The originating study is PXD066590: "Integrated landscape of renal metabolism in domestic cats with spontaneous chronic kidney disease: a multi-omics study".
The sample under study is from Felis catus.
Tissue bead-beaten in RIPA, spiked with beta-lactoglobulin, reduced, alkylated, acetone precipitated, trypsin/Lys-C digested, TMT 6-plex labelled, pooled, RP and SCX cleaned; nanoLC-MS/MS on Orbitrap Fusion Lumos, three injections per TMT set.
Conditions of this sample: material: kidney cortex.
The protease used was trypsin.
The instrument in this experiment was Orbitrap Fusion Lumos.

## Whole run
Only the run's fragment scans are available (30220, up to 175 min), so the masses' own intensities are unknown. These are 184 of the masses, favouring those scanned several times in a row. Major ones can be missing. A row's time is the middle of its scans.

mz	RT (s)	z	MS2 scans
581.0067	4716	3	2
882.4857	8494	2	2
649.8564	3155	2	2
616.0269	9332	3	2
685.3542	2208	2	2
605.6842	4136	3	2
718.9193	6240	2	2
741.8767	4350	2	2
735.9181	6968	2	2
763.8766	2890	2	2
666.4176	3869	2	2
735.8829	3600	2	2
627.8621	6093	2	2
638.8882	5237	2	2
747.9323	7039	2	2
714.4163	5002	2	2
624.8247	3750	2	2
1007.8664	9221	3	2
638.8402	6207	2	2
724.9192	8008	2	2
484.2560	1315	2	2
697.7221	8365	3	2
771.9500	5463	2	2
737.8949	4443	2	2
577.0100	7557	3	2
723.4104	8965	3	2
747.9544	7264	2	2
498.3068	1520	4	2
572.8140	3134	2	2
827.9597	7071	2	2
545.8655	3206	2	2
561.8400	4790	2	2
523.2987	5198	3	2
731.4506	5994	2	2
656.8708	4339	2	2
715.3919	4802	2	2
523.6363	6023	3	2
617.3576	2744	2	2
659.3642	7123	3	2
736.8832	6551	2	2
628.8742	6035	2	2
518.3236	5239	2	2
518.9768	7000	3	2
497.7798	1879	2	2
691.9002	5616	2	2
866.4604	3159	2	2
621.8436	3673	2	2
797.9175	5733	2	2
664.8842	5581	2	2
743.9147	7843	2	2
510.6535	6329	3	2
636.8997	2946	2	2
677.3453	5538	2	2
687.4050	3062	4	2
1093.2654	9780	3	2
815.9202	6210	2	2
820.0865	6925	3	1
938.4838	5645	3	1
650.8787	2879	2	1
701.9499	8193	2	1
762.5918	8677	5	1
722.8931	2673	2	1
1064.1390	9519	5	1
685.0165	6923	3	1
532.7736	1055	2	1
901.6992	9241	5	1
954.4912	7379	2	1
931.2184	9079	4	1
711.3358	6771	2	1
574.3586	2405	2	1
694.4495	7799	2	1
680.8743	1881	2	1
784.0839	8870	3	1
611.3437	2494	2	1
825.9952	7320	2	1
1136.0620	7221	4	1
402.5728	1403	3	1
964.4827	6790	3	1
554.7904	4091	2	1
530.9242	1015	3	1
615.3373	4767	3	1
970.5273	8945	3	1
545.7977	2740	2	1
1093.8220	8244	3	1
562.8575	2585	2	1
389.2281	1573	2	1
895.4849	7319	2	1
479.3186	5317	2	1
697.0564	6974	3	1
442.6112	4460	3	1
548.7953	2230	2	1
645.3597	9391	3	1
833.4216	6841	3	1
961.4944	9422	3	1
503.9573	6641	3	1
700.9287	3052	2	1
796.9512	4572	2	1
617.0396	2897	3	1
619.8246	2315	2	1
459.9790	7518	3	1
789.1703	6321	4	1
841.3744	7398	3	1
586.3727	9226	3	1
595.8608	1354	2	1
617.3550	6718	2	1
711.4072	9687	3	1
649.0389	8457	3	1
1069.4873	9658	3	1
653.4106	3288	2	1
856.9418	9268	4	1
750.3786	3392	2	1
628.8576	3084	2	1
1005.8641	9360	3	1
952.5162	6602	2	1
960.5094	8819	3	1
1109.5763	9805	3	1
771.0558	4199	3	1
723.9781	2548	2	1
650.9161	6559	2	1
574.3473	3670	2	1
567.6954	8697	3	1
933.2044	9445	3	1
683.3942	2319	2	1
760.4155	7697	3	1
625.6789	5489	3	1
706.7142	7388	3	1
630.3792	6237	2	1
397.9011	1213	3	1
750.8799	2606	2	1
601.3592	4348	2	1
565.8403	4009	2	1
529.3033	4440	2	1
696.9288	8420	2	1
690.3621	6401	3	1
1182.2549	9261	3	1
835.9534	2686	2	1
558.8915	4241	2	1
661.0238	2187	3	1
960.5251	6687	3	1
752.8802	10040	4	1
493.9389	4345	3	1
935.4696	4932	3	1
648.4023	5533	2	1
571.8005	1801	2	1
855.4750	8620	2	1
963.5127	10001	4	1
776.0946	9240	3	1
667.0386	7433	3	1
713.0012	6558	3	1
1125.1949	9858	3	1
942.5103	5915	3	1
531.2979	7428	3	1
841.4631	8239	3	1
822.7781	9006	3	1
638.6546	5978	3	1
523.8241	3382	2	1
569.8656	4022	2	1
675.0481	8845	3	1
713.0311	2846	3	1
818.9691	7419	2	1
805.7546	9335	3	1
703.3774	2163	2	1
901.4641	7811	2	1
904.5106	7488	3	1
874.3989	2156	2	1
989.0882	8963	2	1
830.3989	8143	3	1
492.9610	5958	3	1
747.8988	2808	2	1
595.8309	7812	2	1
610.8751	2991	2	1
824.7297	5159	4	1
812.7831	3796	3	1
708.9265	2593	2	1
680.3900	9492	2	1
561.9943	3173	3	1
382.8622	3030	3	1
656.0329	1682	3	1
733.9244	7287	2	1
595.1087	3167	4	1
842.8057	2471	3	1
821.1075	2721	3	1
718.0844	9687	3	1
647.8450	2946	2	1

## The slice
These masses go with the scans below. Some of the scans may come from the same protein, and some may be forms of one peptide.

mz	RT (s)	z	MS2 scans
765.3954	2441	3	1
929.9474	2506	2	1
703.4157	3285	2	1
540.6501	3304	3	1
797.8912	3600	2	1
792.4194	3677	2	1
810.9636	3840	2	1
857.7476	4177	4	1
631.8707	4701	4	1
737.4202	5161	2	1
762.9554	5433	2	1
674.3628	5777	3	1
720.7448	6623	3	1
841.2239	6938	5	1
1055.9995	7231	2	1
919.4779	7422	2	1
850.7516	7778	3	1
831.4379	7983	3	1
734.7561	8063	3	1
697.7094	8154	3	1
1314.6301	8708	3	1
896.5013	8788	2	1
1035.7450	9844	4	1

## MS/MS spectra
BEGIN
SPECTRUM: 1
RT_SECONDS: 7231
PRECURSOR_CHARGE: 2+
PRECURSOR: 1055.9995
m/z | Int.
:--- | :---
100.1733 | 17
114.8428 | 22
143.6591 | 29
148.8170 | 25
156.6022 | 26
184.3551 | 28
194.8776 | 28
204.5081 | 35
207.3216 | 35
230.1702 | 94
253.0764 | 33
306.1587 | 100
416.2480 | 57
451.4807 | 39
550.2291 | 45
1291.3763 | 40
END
Possible identities:
* [TMT6plex]-WLLGETSSASQGDEDMR, 60%
Peak annotations: tag ion = 230.17 | y2 = 306.16 | b1 = 416.25 | y4 = 550.23

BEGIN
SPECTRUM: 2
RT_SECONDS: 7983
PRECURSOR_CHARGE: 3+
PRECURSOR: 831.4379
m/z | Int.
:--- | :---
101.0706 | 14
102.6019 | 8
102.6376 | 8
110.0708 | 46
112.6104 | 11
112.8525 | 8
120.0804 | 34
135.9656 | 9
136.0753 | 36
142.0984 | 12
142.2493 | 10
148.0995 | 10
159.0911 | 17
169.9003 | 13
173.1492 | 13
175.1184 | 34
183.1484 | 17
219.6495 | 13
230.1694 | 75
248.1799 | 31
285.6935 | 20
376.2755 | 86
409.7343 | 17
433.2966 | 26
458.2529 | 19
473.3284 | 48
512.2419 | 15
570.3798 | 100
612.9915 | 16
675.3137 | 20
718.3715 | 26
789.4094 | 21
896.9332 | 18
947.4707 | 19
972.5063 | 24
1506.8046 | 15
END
Possible identities:
* [TMT6plex]-NNPYTQQQN[Deamidated]GTFWLPPK[TMT6plex], 60%
Peak annotations: immonium Q = 101.07 | immonium F = 120.08 | immonium Y = 136.08 | immonium W = 159.09 | tag ion = 230.17 | y3^2 = 285.69 | y1 = 376.28 | b2 = 458.25 | y2 = 473.33 | y3 = 570.38 | b4 = 718.37 | b6 = 947.47

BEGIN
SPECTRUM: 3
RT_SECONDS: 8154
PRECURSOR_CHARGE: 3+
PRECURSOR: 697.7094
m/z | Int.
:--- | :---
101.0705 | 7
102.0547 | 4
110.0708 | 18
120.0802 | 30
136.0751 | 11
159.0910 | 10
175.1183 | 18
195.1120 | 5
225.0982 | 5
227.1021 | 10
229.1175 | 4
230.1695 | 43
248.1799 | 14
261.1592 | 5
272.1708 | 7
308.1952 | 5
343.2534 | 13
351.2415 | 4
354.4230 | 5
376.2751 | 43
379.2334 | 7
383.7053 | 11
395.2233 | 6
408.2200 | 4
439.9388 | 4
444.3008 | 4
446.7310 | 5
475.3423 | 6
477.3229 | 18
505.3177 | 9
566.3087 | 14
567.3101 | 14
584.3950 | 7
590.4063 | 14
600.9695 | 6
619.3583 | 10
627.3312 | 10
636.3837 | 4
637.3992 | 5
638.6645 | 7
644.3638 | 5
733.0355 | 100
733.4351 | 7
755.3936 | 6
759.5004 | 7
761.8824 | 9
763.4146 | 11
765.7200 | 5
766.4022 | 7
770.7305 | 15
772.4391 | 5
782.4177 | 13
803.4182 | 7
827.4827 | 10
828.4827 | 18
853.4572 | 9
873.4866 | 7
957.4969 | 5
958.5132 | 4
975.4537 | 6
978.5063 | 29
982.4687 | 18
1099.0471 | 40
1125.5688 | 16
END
Possible identities:
* [TMT6plex]-IFGTDSQFIAYNEK[TMT6plex], 99%
Peak annotations: immonium Q = 101.07 | immonium E = 102.05 | immonium F = 120.08 | immonium Y = 136.08 | tag ion = 230.17 | b1 = 343.25 | y1 = 376.28 | y2 = 505.32 | y3 = 619.36 | b5 = 763.41 | y4 = 782.42 | y5 = 853.46 | b7 = 978.51 | b8 = 1125.57

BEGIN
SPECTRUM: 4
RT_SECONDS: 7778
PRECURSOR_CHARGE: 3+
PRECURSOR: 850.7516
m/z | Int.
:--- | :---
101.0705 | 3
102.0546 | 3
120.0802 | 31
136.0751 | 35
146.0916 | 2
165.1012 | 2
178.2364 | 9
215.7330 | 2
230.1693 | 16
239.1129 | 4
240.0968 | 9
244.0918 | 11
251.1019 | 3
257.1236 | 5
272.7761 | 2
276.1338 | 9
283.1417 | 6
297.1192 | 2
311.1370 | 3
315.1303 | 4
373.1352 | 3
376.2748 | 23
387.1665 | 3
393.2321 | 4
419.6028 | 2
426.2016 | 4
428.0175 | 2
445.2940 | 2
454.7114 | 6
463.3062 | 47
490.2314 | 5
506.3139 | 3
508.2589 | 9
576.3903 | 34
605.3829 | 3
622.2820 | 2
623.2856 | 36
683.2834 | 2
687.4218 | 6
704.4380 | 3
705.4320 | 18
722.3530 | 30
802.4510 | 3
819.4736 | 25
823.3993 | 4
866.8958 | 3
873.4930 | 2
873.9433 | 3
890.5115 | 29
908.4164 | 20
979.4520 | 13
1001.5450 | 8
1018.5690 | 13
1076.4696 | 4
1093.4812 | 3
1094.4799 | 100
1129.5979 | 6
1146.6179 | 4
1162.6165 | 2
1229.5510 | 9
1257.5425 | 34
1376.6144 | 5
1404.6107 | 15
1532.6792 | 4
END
Possible identities:
* [TMT6plex]-YDDVEGAN[Deamidated]YFQQANELSK[TMT6plex], 99%
Peak annotations: immonium Q = 101.07 | immonium E = 102.05 | immonium F = 120.08 | immonium Y = 136.08 | tag ion = 230.17 | int(NE) = 244.09 | int(QQ) = 257.12 | int(FQ) = 276.13 | int(YF-28) = 283.14 | int(ANE-18) = 297.12 | int(YF) = 311.14 | int(ANE) = 315.13 | int(EGAN[Deamidated]) = 373.14 | y1 = 376.27 | b1 = 393.23 | y2-18 = 445.29 | y2 = 463.31 | b2 = 508.26 | y3 = 576.39 | b3 = 623.29 | y4-18 = 687.42 | y4 = 705.43 | b4 = 722.35 | y5-17 = 802.45 | y5 = 819.47 | y6-17 = 873.49 | y6 = 890.51 | b6 = 908.42 | b7 = 979.45 | y7-17 = 1001.55 | y7 = 1018.57 | b8-18 = 1076.47 | b8 = 1094.48 | y8-17 = 1129.60 | y8 = 1146.62 | a9 = 1229.55 | b9 = 1257.54 | a10 = 1376.61 | b10 = 1404.61 | b11 = 1532.68

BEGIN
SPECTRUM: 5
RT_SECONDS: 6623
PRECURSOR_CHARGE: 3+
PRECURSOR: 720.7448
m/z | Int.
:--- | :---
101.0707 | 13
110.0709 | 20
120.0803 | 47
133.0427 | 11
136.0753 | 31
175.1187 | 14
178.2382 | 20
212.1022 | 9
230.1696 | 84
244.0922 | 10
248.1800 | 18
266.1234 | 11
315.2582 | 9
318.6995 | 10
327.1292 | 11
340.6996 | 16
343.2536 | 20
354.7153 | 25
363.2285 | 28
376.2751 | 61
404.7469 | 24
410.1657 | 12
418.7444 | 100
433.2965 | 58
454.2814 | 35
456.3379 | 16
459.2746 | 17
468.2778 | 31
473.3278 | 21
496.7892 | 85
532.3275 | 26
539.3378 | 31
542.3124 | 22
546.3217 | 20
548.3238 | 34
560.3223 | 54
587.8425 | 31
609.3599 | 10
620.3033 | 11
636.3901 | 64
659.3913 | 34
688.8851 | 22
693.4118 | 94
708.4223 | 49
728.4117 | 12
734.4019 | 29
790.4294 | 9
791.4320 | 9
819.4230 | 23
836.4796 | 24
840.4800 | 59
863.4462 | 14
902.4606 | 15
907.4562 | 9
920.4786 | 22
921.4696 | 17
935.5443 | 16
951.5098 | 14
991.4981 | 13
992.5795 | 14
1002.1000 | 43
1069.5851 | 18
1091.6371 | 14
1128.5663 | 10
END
Possible identities:
* [TMT6plex]-LLHDQVGVTQFGPYK[TMT6plex], 99%
Peak annotations: immonium Q = 101.07 | immonium H = 110.07 | immonium F = 120.08 | immonium Y = 136.08 | tag ion = 230.17 | int(DQ) = 244.09 | a1 = 315.26 | y3^2 = 318.70 | b1 = 343.25 | b4^2 = 354.72 | y1 = 376.28 | b5^2 = 418.74 | b2 = 456.34 | b6-18^2 = 459.27 | b6^2 = 468.28 | b7^2 = 496.79 | y2 = 539.34 | b8^2 = 546.32 | b9-18^2 = 587.84 | y3 = 636.39 | y4 = 693.41 | b4 = 708.42 | b5 = 836.48 | y5 = 840.48 | b6 = 935.54 | y6-17 = 951.51 | b7 = 992.58 | y7 = 1069.59 | b8 = 1091.64

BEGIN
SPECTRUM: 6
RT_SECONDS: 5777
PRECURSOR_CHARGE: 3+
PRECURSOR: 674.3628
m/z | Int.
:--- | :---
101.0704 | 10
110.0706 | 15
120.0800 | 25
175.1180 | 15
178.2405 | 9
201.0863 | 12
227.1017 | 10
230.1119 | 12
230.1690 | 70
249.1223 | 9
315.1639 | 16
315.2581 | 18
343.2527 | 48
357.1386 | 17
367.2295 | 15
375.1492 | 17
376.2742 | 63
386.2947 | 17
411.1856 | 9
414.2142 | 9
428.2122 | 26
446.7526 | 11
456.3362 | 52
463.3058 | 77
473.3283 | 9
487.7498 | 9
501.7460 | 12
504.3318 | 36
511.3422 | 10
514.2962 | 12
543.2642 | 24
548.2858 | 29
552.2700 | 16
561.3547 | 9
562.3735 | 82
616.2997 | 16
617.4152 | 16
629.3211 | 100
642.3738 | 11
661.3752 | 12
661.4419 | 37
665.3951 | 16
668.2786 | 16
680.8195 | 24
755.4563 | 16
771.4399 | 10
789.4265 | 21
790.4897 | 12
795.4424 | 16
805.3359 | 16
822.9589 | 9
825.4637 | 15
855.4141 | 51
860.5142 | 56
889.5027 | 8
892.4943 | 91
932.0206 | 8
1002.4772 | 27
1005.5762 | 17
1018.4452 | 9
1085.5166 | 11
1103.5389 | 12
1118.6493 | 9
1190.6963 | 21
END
Possible identities:
* [TMT6plex]-HFDPEFTQEVVSK[TMT6plex], 99%
Peak annotations: immonium Q = 101.07 | immonium H = 110.07 | immonium F = 120.08 | int(PE) = 227.10 | int(TQ) = 230.11 | tag ion = 230.17 | int(FT) = 249.12 | b3^2 = 315.16 | b1 = 367.23 | y1 = 376.27 | b5^2 = 428.21 | y2 = 463.31 | b6^2 = 501.75 | b2 = 514.30 | b7-18^2 = 543.26 | b7^2 = 552.27 | y3 = 562.37 | b8^2 = 616.30 | b3 = 629.32 | y4 = 661.44 | b9^2 = 680.82 | y5 = 790.49 | b5 = 855.41 | b6 = 1002.48 | b7-18 = 1085.52 | b7 = 1103.54

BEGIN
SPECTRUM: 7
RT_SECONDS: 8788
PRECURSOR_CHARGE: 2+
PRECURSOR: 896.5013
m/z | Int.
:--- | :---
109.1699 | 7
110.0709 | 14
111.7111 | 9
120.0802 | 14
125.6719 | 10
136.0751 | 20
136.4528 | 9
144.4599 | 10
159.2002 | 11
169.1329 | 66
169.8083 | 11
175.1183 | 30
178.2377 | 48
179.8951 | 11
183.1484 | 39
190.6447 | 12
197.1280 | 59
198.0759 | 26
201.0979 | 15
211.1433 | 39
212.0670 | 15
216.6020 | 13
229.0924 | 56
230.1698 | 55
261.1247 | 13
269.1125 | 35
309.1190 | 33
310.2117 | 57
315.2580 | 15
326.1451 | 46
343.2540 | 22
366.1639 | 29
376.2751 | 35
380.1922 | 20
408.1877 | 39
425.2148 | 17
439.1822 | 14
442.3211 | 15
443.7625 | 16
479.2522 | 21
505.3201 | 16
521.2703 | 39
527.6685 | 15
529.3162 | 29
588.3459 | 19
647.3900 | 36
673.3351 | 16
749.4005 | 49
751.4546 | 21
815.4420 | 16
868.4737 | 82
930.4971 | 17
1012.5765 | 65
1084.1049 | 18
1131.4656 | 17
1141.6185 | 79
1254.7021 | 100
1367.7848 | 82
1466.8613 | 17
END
Possible identities:
* NNPVLLEDPVLSAIAAR, 99%
Peak annotations: y1 = 175.12 | a2 = 201.10 | b2-17 = 212.07 | b2 = 229.09 | b3-17 = 309.12 | int(PVL) = 310.21 | b3 = 326.15 | b4-17 = 408.19 | b4 = 425.21 | b5-17 = 521.27 | y6 = 588.35 | y10 = 1012.58 | y11 = 1141.62 | y12 = 1254.70 | y13 = 1367.78 | y14 = 1466.86

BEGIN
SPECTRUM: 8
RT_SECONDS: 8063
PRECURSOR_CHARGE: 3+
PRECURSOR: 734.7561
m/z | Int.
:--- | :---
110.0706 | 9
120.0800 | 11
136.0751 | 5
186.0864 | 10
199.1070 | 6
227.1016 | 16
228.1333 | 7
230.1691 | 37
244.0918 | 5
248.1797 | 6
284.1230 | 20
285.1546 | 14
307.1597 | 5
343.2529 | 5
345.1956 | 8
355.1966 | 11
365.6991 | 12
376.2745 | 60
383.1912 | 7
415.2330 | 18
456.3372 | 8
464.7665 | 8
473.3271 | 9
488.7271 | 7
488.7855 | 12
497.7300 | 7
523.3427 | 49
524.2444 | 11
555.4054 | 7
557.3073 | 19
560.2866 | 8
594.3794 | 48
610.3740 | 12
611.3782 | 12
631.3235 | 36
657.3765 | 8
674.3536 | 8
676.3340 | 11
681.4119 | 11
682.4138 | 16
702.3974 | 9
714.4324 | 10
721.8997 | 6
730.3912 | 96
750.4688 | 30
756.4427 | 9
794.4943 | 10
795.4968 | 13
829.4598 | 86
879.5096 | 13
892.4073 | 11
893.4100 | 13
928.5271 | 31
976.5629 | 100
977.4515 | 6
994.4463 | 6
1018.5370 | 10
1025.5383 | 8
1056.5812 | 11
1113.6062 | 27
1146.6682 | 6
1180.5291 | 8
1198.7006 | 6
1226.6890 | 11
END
Possible identities:
* [TMT6plex]-DQSAVVVQGLPEGVAFK[TMT6plex], 99%
Peak annotations: immonium F = 120.08 | int(QG) = 186.09 | int(PE-28) = 199.11 | int(PE) = 227.10 | int(VQ) = 228.13 | tag ion = 230.17 | int(PEG) = 284.12 | int(VQG) = 285.15 | b1 = 345.20 | y1 = 376.27 | int(PEGV) = 383.19 | y7^2 = 488.79 | y2 = 523.34 | b3 = 560.29 | y3 = 594.38 | b4 = 631.32 | a5 = 702.40 | b5 = 730.39 | y5 = 750.47 | b6 = 829.46 | y6 = 879.51 | b7 = 928.53 | y7 = 976.56 | b8 = 1056.58 | b9 = 1113.61 | y9 = 1146.67 | a10 = 1198.70 | b10 = 1226.69

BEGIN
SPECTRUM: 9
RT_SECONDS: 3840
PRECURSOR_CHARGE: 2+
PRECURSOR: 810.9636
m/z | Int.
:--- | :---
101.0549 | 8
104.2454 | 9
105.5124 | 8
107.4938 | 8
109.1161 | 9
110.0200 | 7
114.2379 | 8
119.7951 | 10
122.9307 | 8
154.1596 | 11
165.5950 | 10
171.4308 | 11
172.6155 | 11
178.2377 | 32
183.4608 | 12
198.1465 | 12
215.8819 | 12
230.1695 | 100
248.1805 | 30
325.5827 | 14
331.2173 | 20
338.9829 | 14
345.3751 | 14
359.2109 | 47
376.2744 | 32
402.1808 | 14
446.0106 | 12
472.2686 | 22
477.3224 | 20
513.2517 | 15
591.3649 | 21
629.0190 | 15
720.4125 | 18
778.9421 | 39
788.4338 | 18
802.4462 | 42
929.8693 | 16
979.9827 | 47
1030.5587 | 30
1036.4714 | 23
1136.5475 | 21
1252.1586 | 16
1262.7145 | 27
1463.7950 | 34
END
Possible identities:
* [TMT6plex]-ELTNTLQ[Deamidated]NTK[TMT6plex], 99%
Peak annotations: tag ion = 230.17 | a1 = 331.22 | b1 = 359.21 | y1 = 376.27 | y2 = 477.32 | y3 = 591.36 | y4 = 720.41 | b5 = 788.43 | precursor-17^2 = 802.45 | b7 = 1030.56 | y9 = 1262.71

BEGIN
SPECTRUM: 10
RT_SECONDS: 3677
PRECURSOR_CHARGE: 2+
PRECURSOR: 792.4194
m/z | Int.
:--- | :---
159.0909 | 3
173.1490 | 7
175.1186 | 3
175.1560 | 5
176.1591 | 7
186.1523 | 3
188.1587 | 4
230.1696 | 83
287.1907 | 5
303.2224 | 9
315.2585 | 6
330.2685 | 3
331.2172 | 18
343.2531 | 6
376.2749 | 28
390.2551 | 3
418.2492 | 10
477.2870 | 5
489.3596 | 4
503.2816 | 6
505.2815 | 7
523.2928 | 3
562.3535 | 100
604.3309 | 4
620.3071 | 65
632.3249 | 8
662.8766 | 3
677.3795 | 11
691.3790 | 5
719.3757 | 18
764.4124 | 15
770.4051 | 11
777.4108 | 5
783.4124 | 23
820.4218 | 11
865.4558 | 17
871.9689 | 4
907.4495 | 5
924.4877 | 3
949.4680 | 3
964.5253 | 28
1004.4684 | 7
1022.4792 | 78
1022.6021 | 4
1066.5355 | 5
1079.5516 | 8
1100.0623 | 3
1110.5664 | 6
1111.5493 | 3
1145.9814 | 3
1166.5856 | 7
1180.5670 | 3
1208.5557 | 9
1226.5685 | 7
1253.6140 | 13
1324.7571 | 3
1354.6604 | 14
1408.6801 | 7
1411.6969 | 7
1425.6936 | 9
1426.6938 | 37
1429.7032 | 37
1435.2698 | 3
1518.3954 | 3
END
Possible identities:
* [TMT6plex]-TSSDVTSDWK[TMT6plex], 99%
Peak annotations: immonium W = 159.09 | tag ion = 230.17 | a1 = 303.22 | b1 = 331.22 | y1 = 376.27 | a2 = 390.26 | b2 = 418.25 | a3 = 477.29 | b3 = 505.28 | y2 = 562.35 | b4 = 620.31 | y3 = 677.38 | a5 = 691.38 | b5 = 719.38 | y4 = 764.41 | precursor-18^2 = 783.41 | b6 = 820.42 | y5 = 865.46 | b7 = 907.45 | y6 = 964.53 | b8-18 = 1004.47 | b8 = 1022.48 | y7 = 1079.55 | y8 = 1166.59 | a9 = 1180.57 | b9 = 1208.56 | y9 = 1253.61

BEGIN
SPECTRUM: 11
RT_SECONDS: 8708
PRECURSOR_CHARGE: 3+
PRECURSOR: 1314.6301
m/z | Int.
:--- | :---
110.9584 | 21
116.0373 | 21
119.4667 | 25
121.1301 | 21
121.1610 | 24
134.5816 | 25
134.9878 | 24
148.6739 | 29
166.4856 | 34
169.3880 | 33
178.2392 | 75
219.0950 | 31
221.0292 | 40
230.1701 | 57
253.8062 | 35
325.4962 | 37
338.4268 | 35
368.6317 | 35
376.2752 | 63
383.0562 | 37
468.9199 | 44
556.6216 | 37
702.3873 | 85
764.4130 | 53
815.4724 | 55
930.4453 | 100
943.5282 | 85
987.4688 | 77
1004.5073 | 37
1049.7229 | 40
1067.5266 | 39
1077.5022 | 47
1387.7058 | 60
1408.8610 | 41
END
Possible identities:
* [TMT6plex]-LTEELQTVEN[Deamidated]GYHDNPTLEVMETSSEMQEK[TMT6plex] isolated at M+1, 90%
Peak annotations: tag ion = 230.17 | y1 = 376.28 | b4 = 702.39 | y4 = 764.41 | b5 = 815.47 | b14^2 = 930.45 | b6 = 943.53 | b15^2 = 987.47 | y7 = 1067.53 | b17-18^2 = 1077.50 | b10 = 1387.71

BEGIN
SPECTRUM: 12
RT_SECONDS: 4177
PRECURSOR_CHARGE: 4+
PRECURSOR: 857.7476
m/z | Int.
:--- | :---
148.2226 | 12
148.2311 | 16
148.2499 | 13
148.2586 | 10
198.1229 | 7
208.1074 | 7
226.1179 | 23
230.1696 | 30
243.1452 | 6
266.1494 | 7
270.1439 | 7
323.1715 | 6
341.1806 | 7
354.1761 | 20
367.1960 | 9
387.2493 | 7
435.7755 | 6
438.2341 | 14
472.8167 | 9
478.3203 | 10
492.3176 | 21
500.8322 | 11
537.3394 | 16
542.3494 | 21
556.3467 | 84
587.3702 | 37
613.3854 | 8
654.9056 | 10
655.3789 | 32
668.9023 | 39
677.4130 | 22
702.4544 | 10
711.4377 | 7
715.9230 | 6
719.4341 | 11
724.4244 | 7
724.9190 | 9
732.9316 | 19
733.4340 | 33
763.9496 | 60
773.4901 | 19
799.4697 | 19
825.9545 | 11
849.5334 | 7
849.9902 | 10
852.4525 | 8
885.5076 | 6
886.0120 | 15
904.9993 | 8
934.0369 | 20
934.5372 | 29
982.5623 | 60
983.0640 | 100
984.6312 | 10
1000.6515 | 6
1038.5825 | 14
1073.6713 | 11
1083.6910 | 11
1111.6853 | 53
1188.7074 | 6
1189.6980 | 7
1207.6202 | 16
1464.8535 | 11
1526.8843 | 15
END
Possible identities:
* [TMT6plex]-DK[TMT6plex]APLQPQQPPATAPGIADEK[TMT6plex]PGGK[TMT6plex], 99%
Peak annotations: int(QP-28) = 198.12 | int(QP) = 226.12 | tag ion = 230.17 | int(PPA) = 266.15 | int(PAT) = 270.14 | int(QPP) = 323.17 | int(PATA) = 341.18 | int(QPQ) = 354.18 | int(PPAT) = 367.20 | b3^2 = 387.25 | b4^2 = 435.78 | int(PPATA) = 438.23 | y5^2 = 472.82 | b5^2 = 492.32 | y6^2 = 537.34 | b6^2 = 556.35 | y4 = 587.37 | y16^3 = 655.38 | b8^2 = 668.90 | b2 = 702.45 | b9-17^2 = 724.42 | b9^2 = 732.93 | b9^2 iso1 = 733.43 | y11^2 = 763.95 | b3 = 773.49 | y12^2 = 799.47 | y13^2 = 849.99 | y14^2 = 885.51 | y15^2 = 934.04 | y15^2 iso1 = 934.54 | y16^2 = 982.56 | y16^2 iso1 = 983.06 | y6 = 1073.67 | a6 = 1083.69 | b6 = 1111.69 | y7 = 1188.71 | b9 = 1464.85 | y11 = 1526.88

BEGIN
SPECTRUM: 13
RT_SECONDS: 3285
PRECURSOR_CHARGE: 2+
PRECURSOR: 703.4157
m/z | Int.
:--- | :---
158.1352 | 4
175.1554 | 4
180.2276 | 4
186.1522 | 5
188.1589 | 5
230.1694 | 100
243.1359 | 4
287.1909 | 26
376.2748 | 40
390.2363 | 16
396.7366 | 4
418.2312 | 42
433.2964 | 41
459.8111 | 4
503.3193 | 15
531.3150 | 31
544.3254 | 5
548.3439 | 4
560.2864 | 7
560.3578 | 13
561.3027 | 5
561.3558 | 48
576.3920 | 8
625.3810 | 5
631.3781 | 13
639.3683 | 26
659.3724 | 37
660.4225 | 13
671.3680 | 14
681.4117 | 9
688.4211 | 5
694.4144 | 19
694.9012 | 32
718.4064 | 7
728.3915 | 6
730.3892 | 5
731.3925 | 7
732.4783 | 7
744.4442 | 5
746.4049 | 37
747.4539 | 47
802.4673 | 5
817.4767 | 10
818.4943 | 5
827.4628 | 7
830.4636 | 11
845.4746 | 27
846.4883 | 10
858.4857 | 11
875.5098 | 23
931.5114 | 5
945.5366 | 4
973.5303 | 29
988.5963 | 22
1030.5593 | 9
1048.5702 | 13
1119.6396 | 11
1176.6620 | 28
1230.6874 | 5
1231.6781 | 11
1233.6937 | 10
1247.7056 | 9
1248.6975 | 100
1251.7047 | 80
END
Possible identities:
* [TMT6plex]-GMLQSVQGK[TMT6plex], 99%
Peak annotations: tag ion = 230.17 | b1 = 287.19 | y1 = 376.27 | a2 = 390.24 | b2 = 418.23 | y2 = 433.30 | a3 = 503.32 | b3 = 531.32 | y3-17 = 544.33 | y3 = 561.36 | a4 = 631.38 | b4 = 659.37 | y4 = 660.42 | precursor-18^2 = 694.41 | precursor-17^2 = 694.90 | a5 = 718.41 | b5-18 = 728.39 | b5 = 746.40 | y5 = 747.45 | a6 = 817.48 | b6-18 = 827.46 | b6 = 845.47 | y6-17 = 858.49 | y6 = 875.51 | a7 = 945.54 | b7 = 973.53 | y7 = 988.60 | b8 = 1030.56 | y8 = 1119.64

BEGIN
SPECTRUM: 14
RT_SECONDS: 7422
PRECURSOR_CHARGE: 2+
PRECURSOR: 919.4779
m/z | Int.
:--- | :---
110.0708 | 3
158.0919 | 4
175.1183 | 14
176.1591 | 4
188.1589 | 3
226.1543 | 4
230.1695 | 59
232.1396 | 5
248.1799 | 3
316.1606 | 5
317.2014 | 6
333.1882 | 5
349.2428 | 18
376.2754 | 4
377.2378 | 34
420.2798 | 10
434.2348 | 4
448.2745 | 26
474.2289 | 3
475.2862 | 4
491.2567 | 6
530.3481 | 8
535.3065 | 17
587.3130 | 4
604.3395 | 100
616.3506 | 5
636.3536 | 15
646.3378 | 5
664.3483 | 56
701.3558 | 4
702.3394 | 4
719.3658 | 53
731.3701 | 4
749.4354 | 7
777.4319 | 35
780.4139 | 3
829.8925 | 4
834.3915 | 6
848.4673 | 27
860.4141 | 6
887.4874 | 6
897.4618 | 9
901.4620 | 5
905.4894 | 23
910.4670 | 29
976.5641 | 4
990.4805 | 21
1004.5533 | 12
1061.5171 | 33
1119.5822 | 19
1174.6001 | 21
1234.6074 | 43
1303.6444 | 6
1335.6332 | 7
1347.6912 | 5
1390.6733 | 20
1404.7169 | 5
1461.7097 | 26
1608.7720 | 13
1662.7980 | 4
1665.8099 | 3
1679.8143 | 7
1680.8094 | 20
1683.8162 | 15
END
Possible identities:
* [TMT6plex]-FASEIAGVDDLGTTGR, 99%
Peak annotations: y1-17 = 158.09 | y1 = 175.12 | tag ion = 230.17 | y2 = 232.14 | y3-17 = 316.16 | y3 = 333.19 | a1 = 349.24 | b1 = 377.24 | a2 = 420.28 | y4 = 434.23 | b2 = 448.27 | y5-17 = 474.23 | y5 = 491.26 | b3 = 535.31 | y6-17 = 587.31 | y6 = 604.34 | a4 = 636.35 | b4-18 = 646.34 | b4 = 664.35 | y7-18 = 701.36 | y7-17 = 702.34 | y7 = 719.37 | a5 = 749.44 | b5 = 777.43 | y8 = 834.39 | b6 = 848.47 | b7-18 = 887.49 | b7 = 905.49 | precursor-18^2 = 910.47 | a8 = 976.56 | y10 = 990.48 | b8 = 1004.55 | y11 = 1061.52 | b9 = 1119.58 | y12 = 1174.60 | b10 = 1234.61 | y13 = 1303.64 | b11 = 1347.69 | y14 = 1390.67 | b12 = 1404.72 | y15 = 1461.71

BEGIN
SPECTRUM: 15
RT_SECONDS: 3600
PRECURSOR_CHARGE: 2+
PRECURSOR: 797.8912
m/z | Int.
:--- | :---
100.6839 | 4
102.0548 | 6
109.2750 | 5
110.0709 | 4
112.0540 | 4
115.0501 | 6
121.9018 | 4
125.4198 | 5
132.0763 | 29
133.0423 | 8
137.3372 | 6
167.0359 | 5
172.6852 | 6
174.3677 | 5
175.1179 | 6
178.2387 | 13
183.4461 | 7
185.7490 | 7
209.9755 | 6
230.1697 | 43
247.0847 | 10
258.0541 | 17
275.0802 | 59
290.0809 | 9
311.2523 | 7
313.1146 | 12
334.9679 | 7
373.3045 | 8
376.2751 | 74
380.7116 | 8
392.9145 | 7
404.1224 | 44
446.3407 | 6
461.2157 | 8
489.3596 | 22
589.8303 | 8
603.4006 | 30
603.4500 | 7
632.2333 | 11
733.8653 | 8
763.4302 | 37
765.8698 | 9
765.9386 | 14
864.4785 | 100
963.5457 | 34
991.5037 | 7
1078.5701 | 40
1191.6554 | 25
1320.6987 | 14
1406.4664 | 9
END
Possible identities:
* NC[Carbamidomethyl]ELDVTC[Carbamidomethyl]NIK[TMT6plex], 99%
Peak annotations: immonium E = 102.05 | immonium C(cam) = 133.04 | tag ion = 230.17 | a2 = 247.08 | b2-17 = 258.05 | b2 = 275.08 | int(C[Carbamidomethyl]E) = 290.08 | y1 = 376.28 | b3 = 404.12 | y2 = 489.36 | y3 = 603.40 | b5 = 632.23 | y4 = 763.43 | y5 = 864.48 | y6 = 963.55 | y7 = 1078.57 | y8 = 1191.66 | y9 = 1320.70

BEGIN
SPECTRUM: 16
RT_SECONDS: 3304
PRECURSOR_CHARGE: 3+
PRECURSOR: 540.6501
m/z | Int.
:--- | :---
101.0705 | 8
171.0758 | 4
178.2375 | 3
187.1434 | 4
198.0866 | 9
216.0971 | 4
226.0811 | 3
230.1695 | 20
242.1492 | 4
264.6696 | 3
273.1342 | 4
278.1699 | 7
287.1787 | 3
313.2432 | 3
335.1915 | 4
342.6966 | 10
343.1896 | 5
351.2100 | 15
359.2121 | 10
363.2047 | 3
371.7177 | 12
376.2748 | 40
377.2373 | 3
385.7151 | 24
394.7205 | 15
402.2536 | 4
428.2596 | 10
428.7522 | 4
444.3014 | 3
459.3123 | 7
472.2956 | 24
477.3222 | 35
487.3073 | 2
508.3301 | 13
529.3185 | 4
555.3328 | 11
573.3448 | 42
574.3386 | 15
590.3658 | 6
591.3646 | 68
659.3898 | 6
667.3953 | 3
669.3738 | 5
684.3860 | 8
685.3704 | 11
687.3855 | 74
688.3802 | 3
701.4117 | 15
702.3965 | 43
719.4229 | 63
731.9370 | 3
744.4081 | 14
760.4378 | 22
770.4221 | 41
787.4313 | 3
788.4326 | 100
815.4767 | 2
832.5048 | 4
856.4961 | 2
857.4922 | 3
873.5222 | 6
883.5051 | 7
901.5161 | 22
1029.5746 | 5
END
Compared with scan 9, the neutral mass is about 0.98 Da lighter. The peaks in common include scan 9's b1, b5, y1, y2 and y3. Shifted by that mass: that scan's b7 to 1029.57, y4 to 719.42.
Possible identities:
* [TMT6plex]-ELTNTLQNTK[TMT6plex], 99%
Peak annotations: immonium Q = 101.07 | int(TN-18) = 198.09 | int(TN) = 216.10 | tag ion = 230.17 | int(LQ) = 242.15 | y3-18^2 = 287.18 | y4-18^2 = 351.21 | b1 = 359.21 | y1 = 376.27 | a2 = 444.30 | y2-18 = 459.31 | b2 = 472.30 | y2 = 477.32 | b3-18 = 555.33 | b3 = 573.34 | y3-17 = 574.34 | y3 = 591.36 | a4 = 659.39 | b4-18 = 669.37 | b4 = 687.39 | y4-18 = 701.41 | y4-17 = 702.40 | y4 = 719.42 | a5 = 760.44 | b5-18 = 770.42 | b5 = 788.43 | y5-17 = 815.48 | y5 = 832.50 | a6 = 873.52 | b6-18 = 883.51 | b6 = 901.52 | b7 = 1029.57

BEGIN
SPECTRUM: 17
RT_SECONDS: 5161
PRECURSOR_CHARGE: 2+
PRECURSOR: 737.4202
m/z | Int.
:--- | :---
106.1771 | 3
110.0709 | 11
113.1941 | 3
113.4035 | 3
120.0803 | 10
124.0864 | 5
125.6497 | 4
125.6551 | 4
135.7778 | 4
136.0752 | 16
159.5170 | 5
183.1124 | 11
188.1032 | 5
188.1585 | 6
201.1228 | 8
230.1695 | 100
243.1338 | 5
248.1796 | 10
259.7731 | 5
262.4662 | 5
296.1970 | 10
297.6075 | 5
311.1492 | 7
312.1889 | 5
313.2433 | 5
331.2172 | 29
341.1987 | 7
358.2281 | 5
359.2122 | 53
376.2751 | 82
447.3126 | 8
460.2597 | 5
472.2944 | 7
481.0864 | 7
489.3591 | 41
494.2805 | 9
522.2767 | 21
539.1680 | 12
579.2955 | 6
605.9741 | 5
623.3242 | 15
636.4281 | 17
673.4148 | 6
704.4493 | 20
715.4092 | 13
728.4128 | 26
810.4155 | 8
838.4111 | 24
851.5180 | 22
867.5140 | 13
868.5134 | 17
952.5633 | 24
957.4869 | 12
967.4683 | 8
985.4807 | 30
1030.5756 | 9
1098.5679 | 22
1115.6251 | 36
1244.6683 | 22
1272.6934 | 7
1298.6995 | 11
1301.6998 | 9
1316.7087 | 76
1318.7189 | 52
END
Possible identities:
* [TMT6plex]-EYTNTFLK[TMT6plex], 99%
Peak annotations: immonium F = 120.08 | immonium Y = 136.08 | tag ion = 230.17 | a1 = 331.22 | b1 = 359.21 | y1 = 376.28 | y2 = 489.36 | a2 = 494.28 | b2 = 522.28 | b3 = 623.32 | y3 = 636.43 | precursor-18^2 = 728.41 | a5 = 810.42 | b5 = 838.41 | y5 = 851.52 | y6 = 952.56 | a6 = 957.49 | b6-18 = 967.47 | b6 = 985.48 | b7 = 1098.57 | y7 = 1115.63

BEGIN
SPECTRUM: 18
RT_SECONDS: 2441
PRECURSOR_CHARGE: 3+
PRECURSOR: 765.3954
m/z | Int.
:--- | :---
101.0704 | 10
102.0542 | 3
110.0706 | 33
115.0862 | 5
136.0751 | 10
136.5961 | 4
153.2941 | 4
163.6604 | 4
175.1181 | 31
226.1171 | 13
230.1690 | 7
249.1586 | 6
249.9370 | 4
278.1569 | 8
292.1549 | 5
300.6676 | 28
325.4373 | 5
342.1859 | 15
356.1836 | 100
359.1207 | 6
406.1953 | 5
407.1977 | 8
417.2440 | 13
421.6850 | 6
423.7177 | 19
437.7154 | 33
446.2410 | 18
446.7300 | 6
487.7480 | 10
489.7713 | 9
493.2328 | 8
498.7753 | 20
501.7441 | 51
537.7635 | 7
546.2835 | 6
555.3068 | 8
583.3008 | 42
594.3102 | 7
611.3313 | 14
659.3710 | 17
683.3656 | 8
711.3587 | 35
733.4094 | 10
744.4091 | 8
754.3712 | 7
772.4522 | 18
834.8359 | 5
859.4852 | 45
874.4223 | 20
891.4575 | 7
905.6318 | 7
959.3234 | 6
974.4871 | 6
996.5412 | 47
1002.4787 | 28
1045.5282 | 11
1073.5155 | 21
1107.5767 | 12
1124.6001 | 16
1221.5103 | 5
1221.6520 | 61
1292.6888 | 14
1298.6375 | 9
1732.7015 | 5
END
Possible identities:
* [TMT6plex]-SEHQYQAPQHSLLELER, 99%
Peak annotations: immonium Q = 101.07 | immonium E = 102.05 | immonium H = 110.07 | immonium Y = 136.08 | y1 = 175.12 | int(PQ) = 226.12 | tag ion = 230.17 | b3^2 = 292.15 | b4^2 = 356.18 | y3 = 417.24 | b5^2 = 437.72 | b2 = 446.24 | y8-18^2 = 489.77 | b6-17^2 = 493.23 | y8^2 = 498.78 | b6^2 = 501.74 | y4 = 546.28 | a3 = 555.31 | b3 = 583.30 | y10^2 = 611.33 | y5 = 659.37 | a4 = 683.37 | b4 = 711.36 | y6 = 772.45 | y7 = 859.49 | b5 = 874.42 | a6 = 974.49 | y8 = 996.54 | b6 = 1002.48 | a7 = 1045.53 | b7 = 1073.52 | y9-17 = 1107.58 | y9 = 1124.60 | y10 = 1221.65 | y11 = 1292.69 | b9 = 1298.64

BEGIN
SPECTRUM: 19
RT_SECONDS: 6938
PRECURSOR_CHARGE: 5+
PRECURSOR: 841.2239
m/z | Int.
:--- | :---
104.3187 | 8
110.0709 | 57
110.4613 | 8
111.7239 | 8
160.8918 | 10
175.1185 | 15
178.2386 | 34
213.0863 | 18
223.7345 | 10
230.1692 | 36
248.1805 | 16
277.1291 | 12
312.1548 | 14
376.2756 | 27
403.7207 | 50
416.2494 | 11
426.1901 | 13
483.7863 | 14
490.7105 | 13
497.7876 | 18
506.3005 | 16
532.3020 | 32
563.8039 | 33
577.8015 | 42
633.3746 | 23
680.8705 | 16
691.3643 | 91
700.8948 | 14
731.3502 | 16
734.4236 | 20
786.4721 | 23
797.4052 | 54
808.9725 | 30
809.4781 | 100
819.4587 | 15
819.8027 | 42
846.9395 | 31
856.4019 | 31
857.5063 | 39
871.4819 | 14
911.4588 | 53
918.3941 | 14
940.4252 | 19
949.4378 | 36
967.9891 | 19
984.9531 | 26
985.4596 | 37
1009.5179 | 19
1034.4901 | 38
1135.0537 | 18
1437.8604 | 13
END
Possible identities:
* [TMT6plex]-WVVTAAHC[Carbamidomethyl]INPDVEITVVAGEHNTEETEHTEQK[TMT6plex], 99%
Peak annotations: immonium H = 110.07 | int(PD) = 213.09 | tag ion = 230.17 | int(PDV) = 312.15 | y1 = 376.28 | b1 = 416.25 | b7^2 = 497.79 | b8^2 = 577.80 | y3 = 633.37 | b10^2 = 691.36 | y4 = 734.42 | b5 = 786.47 | b12^2 = 797.41 | b13^2 = 846.94 | y12^2 = 856.40 | b6 = 857.51 | y5 = 871.48 | b14^2 = 911.46 | y14-18^2 = 940.43 | y14^2 = 949.44 | y15^2 = 984.95 | y15^2 iso1 = 985.46 | b16-18^2 = 1009.52 | y16^2 = 1034.49

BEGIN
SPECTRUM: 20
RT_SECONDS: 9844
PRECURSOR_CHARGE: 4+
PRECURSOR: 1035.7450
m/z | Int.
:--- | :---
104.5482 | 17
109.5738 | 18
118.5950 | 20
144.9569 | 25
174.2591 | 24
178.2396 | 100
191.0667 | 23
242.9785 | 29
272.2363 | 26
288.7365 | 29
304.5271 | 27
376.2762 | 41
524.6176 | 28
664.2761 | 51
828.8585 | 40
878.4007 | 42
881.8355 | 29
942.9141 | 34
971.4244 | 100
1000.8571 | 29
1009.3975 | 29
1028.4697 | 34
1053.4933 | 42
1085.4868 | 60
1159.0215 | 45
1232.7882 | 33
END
Possible identities:
* [TMT6plex]-DSC[Carbamidomethyl]QGDSGGPHVTEVEGINFLTGIISWGEEC[Carbamidomethyl]AMK[TMT6plex] isolated at M+1, 55%
Peak annotations: y1 = 376.28 | b11^2 = 664.28 | b14^2 = 828.86 | b15^2 = 878.40 | b16^2 = 942.91 | b17^2 = 971.42 | y7 = 1053.49

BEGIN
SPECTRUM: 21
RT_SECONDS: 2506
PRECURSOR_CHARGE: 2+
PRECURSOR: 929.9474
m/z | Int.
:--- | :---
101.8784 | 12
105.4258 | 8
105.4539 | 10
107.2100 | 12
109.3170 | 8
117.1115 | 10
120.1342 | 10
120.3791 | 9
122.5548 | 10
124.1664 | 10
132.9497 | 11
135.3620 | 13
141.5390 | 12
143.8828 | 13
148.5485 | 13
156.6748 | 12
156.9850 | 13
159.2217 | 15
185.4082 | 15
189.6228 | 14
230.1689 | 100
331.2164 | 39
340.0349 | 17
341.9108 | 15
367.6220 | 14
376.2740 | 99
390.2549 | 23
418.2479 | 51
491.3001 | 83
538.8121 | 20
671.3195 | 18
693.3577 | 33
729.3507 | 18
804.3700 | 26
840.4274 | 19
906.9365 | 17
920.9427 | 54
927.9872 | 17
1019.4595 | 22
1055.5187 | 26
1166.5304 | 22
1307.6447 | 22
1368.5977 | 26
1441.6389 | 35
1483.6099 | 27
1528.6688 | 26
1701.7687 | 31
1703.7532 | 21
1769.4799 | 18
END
Possible identities:
* [TMT6plex]-TSPC[Carbamidomethyl]ETNFSDDK[TMT6plex], 99%
Peak annotations: tag ion = 230.17 | b1 = 331.22 | y1 = 376.27 | a2 = 390.25 | b2 = 418.25 | y2 = 491.30 | y4 = 693.36 | b5 = 804.37 | y5 = 840.43 | precursor-18^2 = 920.94 | b7 = 1019.46 | y7 = 1055.52 | b8 = 1166.53 | b10 = 1368.60 | y10 = 1441.64 | b11 = 1483.61 | y11 = 1528.67

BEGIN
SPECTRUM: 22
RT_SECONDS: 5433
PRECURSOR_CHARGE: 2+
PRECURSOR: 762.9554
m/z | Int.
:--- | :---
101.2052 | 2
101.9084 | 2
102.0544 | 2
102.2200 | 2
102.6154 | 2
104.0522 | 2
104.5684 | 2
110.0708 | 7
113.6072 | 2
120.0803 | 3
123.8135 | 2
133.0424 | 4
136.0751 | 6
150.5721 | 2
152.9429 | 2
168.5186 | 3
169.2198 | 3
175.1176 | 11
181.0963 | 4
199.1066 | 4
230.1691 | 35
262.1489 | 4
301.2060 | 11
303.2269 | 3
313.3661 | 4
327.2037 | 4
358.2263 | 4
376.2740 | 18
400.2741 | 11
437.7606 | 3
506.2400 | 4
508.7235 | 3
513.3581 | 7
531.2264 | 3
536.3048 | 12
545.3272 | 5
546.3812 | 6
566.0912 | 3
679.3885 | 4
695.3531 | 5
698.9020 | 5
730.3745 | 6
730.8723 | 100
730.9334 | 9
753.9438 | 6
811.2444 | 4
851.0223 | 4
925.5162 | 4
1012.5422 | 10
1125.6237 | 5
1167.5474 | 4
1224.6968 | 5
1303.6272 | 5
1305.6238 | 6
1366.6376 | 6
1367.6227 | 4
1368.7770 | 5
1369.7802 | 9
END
Possible identities:
* [TMT6plex]-AVISYSEGLK[TMT6plex], 99%
Peak annotations: immonium E = 102.05 | immonium Y = 136.08 | tag ion = 230.17 | b1 = 301.21 | y1 = 376.27 | b2 = 400.27 | b3 = 513.36 | y3 = 546.38 | precursor-18^2 = 753.94 | y6 = 925.52 | y7 = 1012.54 | y8 = 1125.62 | y9 = 1224.70

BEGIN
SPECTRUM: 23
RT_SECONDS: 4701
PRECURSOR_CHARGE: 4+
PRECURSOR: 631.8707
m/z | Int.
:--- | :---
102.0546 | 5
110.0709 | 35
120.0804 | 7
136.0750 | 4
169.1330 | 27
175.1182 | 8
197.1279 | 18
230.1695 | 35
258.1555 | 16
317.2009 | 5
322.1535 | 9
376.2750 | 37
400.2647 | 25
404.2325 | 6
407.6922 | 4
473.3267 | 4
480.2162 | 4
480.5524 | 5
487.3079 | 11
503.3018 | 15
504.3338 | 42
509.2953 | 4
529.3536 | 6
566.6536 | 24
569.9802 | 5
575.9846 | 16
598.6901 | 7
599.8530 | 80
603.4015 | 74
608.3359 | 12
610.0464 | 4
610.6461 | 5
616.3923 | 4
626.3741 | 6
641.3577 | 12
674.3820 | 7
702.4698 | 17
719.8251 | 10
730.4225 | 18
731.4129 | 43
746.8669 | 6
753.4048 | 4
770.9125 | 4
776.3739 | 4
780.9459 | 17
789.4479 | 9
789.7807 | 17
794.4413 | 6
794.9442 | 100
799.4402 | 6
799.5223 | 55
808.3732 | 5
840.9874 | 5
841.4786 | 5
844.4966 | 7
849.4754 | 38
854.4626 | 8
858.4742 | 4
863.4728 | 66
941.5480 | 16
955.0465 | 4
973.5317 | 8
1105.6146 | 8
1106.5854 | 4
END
Possible identities:
* [TMT6plex]-SSVLDLEEK[TMT6plex]EHPVVQK[TMT6plex], 99%
Peak annotations: immonium E = 102.05 | immonium H = 110.07 | int(PV-28) = 169.13 | int(PV) = 197.13 | tag ion = 230.17 | b1 = 317.20 | y1 = 376.28 | y5^2 = 400.26 | b2 = 404.23 | y2-17 = 487.31 | b3 = 503.30 | y2 = 504.33 | b11^3 = 575.98 | y11^3 = 598.69 | y3 = 603.40 | b12^3 = 608.34 | b13^3 = 641.36 | b14^3 = 674.38 | y4 = 702.47 | b9^2 = 730.42 | b5 = 731.41 | int(EK[TMT6plex]EH) = 753.40 | b10^2 = 794.94 | y5 = 799.52 | y10^2 = 840.99 | b6 = 844.50 | b11-18^2 = 854.46 | b11^2 = 863.47 | y12^2 = 955.05 | b7 = 973.53

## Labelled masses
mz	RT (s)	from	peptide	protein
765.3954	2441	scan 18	[TMT6plex]-SEHQYQAPQHSLLELER	NUDT13
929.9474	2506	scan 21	[TMT6plex]-TSPC[Carbamidomethyl]ETNFSDDK[TMT6plex]	PODXL
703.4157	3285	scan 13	[TMT6plex]-GMLQSVQGK[TMT6plex]	NDUFS1
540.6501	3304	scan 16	[TMT6plex]-ELTNTLQNTK[TMT6plex]	a variant or close relative of S100A12
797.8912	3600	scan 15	NC[Carbamidomethyl]ELDVTC[Carbamidomethyl]NIK[TMT6plex]	F9
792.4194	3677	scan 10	[TMT6plex]-TSSDVTSDWK[TMT6plex]	NDUFS1
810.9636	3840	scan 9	[TMT6plex]-ELTNTLQ[Deamidated]NTK[TMT6plex]	a variant or close relative of S100A12
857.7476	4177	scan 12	[TMT6plex]-DK[TMT6plex]APLQPQQPPATAPGIADEK[TMT6plex]PGGK[TMT6plex]	PSMD2
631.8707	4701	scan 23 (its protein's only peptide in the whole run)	[TMT6plex]-SSVLDLEEK[TMT6plex]EHPVVQK[TMT6plex]	IL32 (rests on one peptide)
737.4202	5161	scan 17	[TMT6plex]-EYTNTFLK[TMT6plex]	F9
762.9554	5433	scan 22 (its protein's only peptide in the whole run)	[TMT6plex]-AVISYSEGLK[TMT6plex]	TTC4 (rests on one peptide)
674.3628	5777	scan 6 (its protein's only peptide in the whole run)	[TMT6plex]-HFDPEFTQEVVSK[TMT6plex]	SGK2 (rests on one peptide)
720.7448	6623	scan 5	[TMT6plex]-LLHDQVGVTQFGPYK[TMT6plex]	COPA
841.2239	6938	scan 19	[TMT6plex]-WVVTAAHC[Carbamidomethyl]INPDVEITVVAGEHNTEETEHTEQK[TMT6plex]	F9
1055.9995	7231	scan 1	[TMT6plex]-WLLGETSSASQGDEDMR (uncertain)	PALM, if the peptide is right
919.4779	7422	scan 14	[TMT6plex]-FASEIAGVDDLGTTGR	NDUFS1
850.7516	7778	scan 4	[TMT6plex]-YDDVEGAN[Deamidated]YFQQANELSK[TMT6plex]	NDUFS1
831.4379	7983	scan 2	[TMT6plex]-NNPYTQQQN[Deamidated]GTFWLPPK[TMT6plex] (uncertain)	NUDT13, if the peptide is right
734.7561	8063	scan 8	[TMT6plex]-DQSAVVVQGLPEGVAFK[TMT6plex]	GTF2I
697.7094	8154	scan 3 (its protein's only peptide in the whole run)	[TMT6plex]-IFGTDSQFIAYNEK[TMT6plex]	MSMO1 (rests on one peptide)
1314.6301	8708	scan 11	[TMT6plex]-LTEELQTVEN[Deamidated]GYHDNPTLEVMETSSEMQEK[TMT6plex] isolated at M+1	PODXL
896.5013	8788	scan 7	NNPVLLEDPVLSAIAAR	AKR1C3
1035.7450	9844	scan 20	[TMT6plex]-DSC[Carbamidomethyl]QGDSGGPHVTEVEGINFLTGIISWGEEC[Carbamidomethyl]AMK[TMT6plex] isolated at M+1 (uncertain)	F9, if the peptide is right

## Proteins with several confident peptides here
- Scans 4, 10, 13 and 14: 4 peptides of NADH-ubiquinone oxidoreductase 75 kDa subunit, mitochondrial (NDUFS1, A0ABI7ZB33). These scans cover residues 149-164, 292-300, 466-475 and 620-637 of its 691 residues.
- Scans 11 and 21: 2 peptides of Podocalyxin (PODXL, A0ABI7WQR9). These scans cover residues 384-395 and 516-545 of its 578 residues.
- Scans 15, 17 and 19: 3 peptides of Coagulation factor IX (F9, Q6SA95). These scans cover residues 127-137, 266-298 and 345-352 of its 466 residues. Scan 20 may belong here too.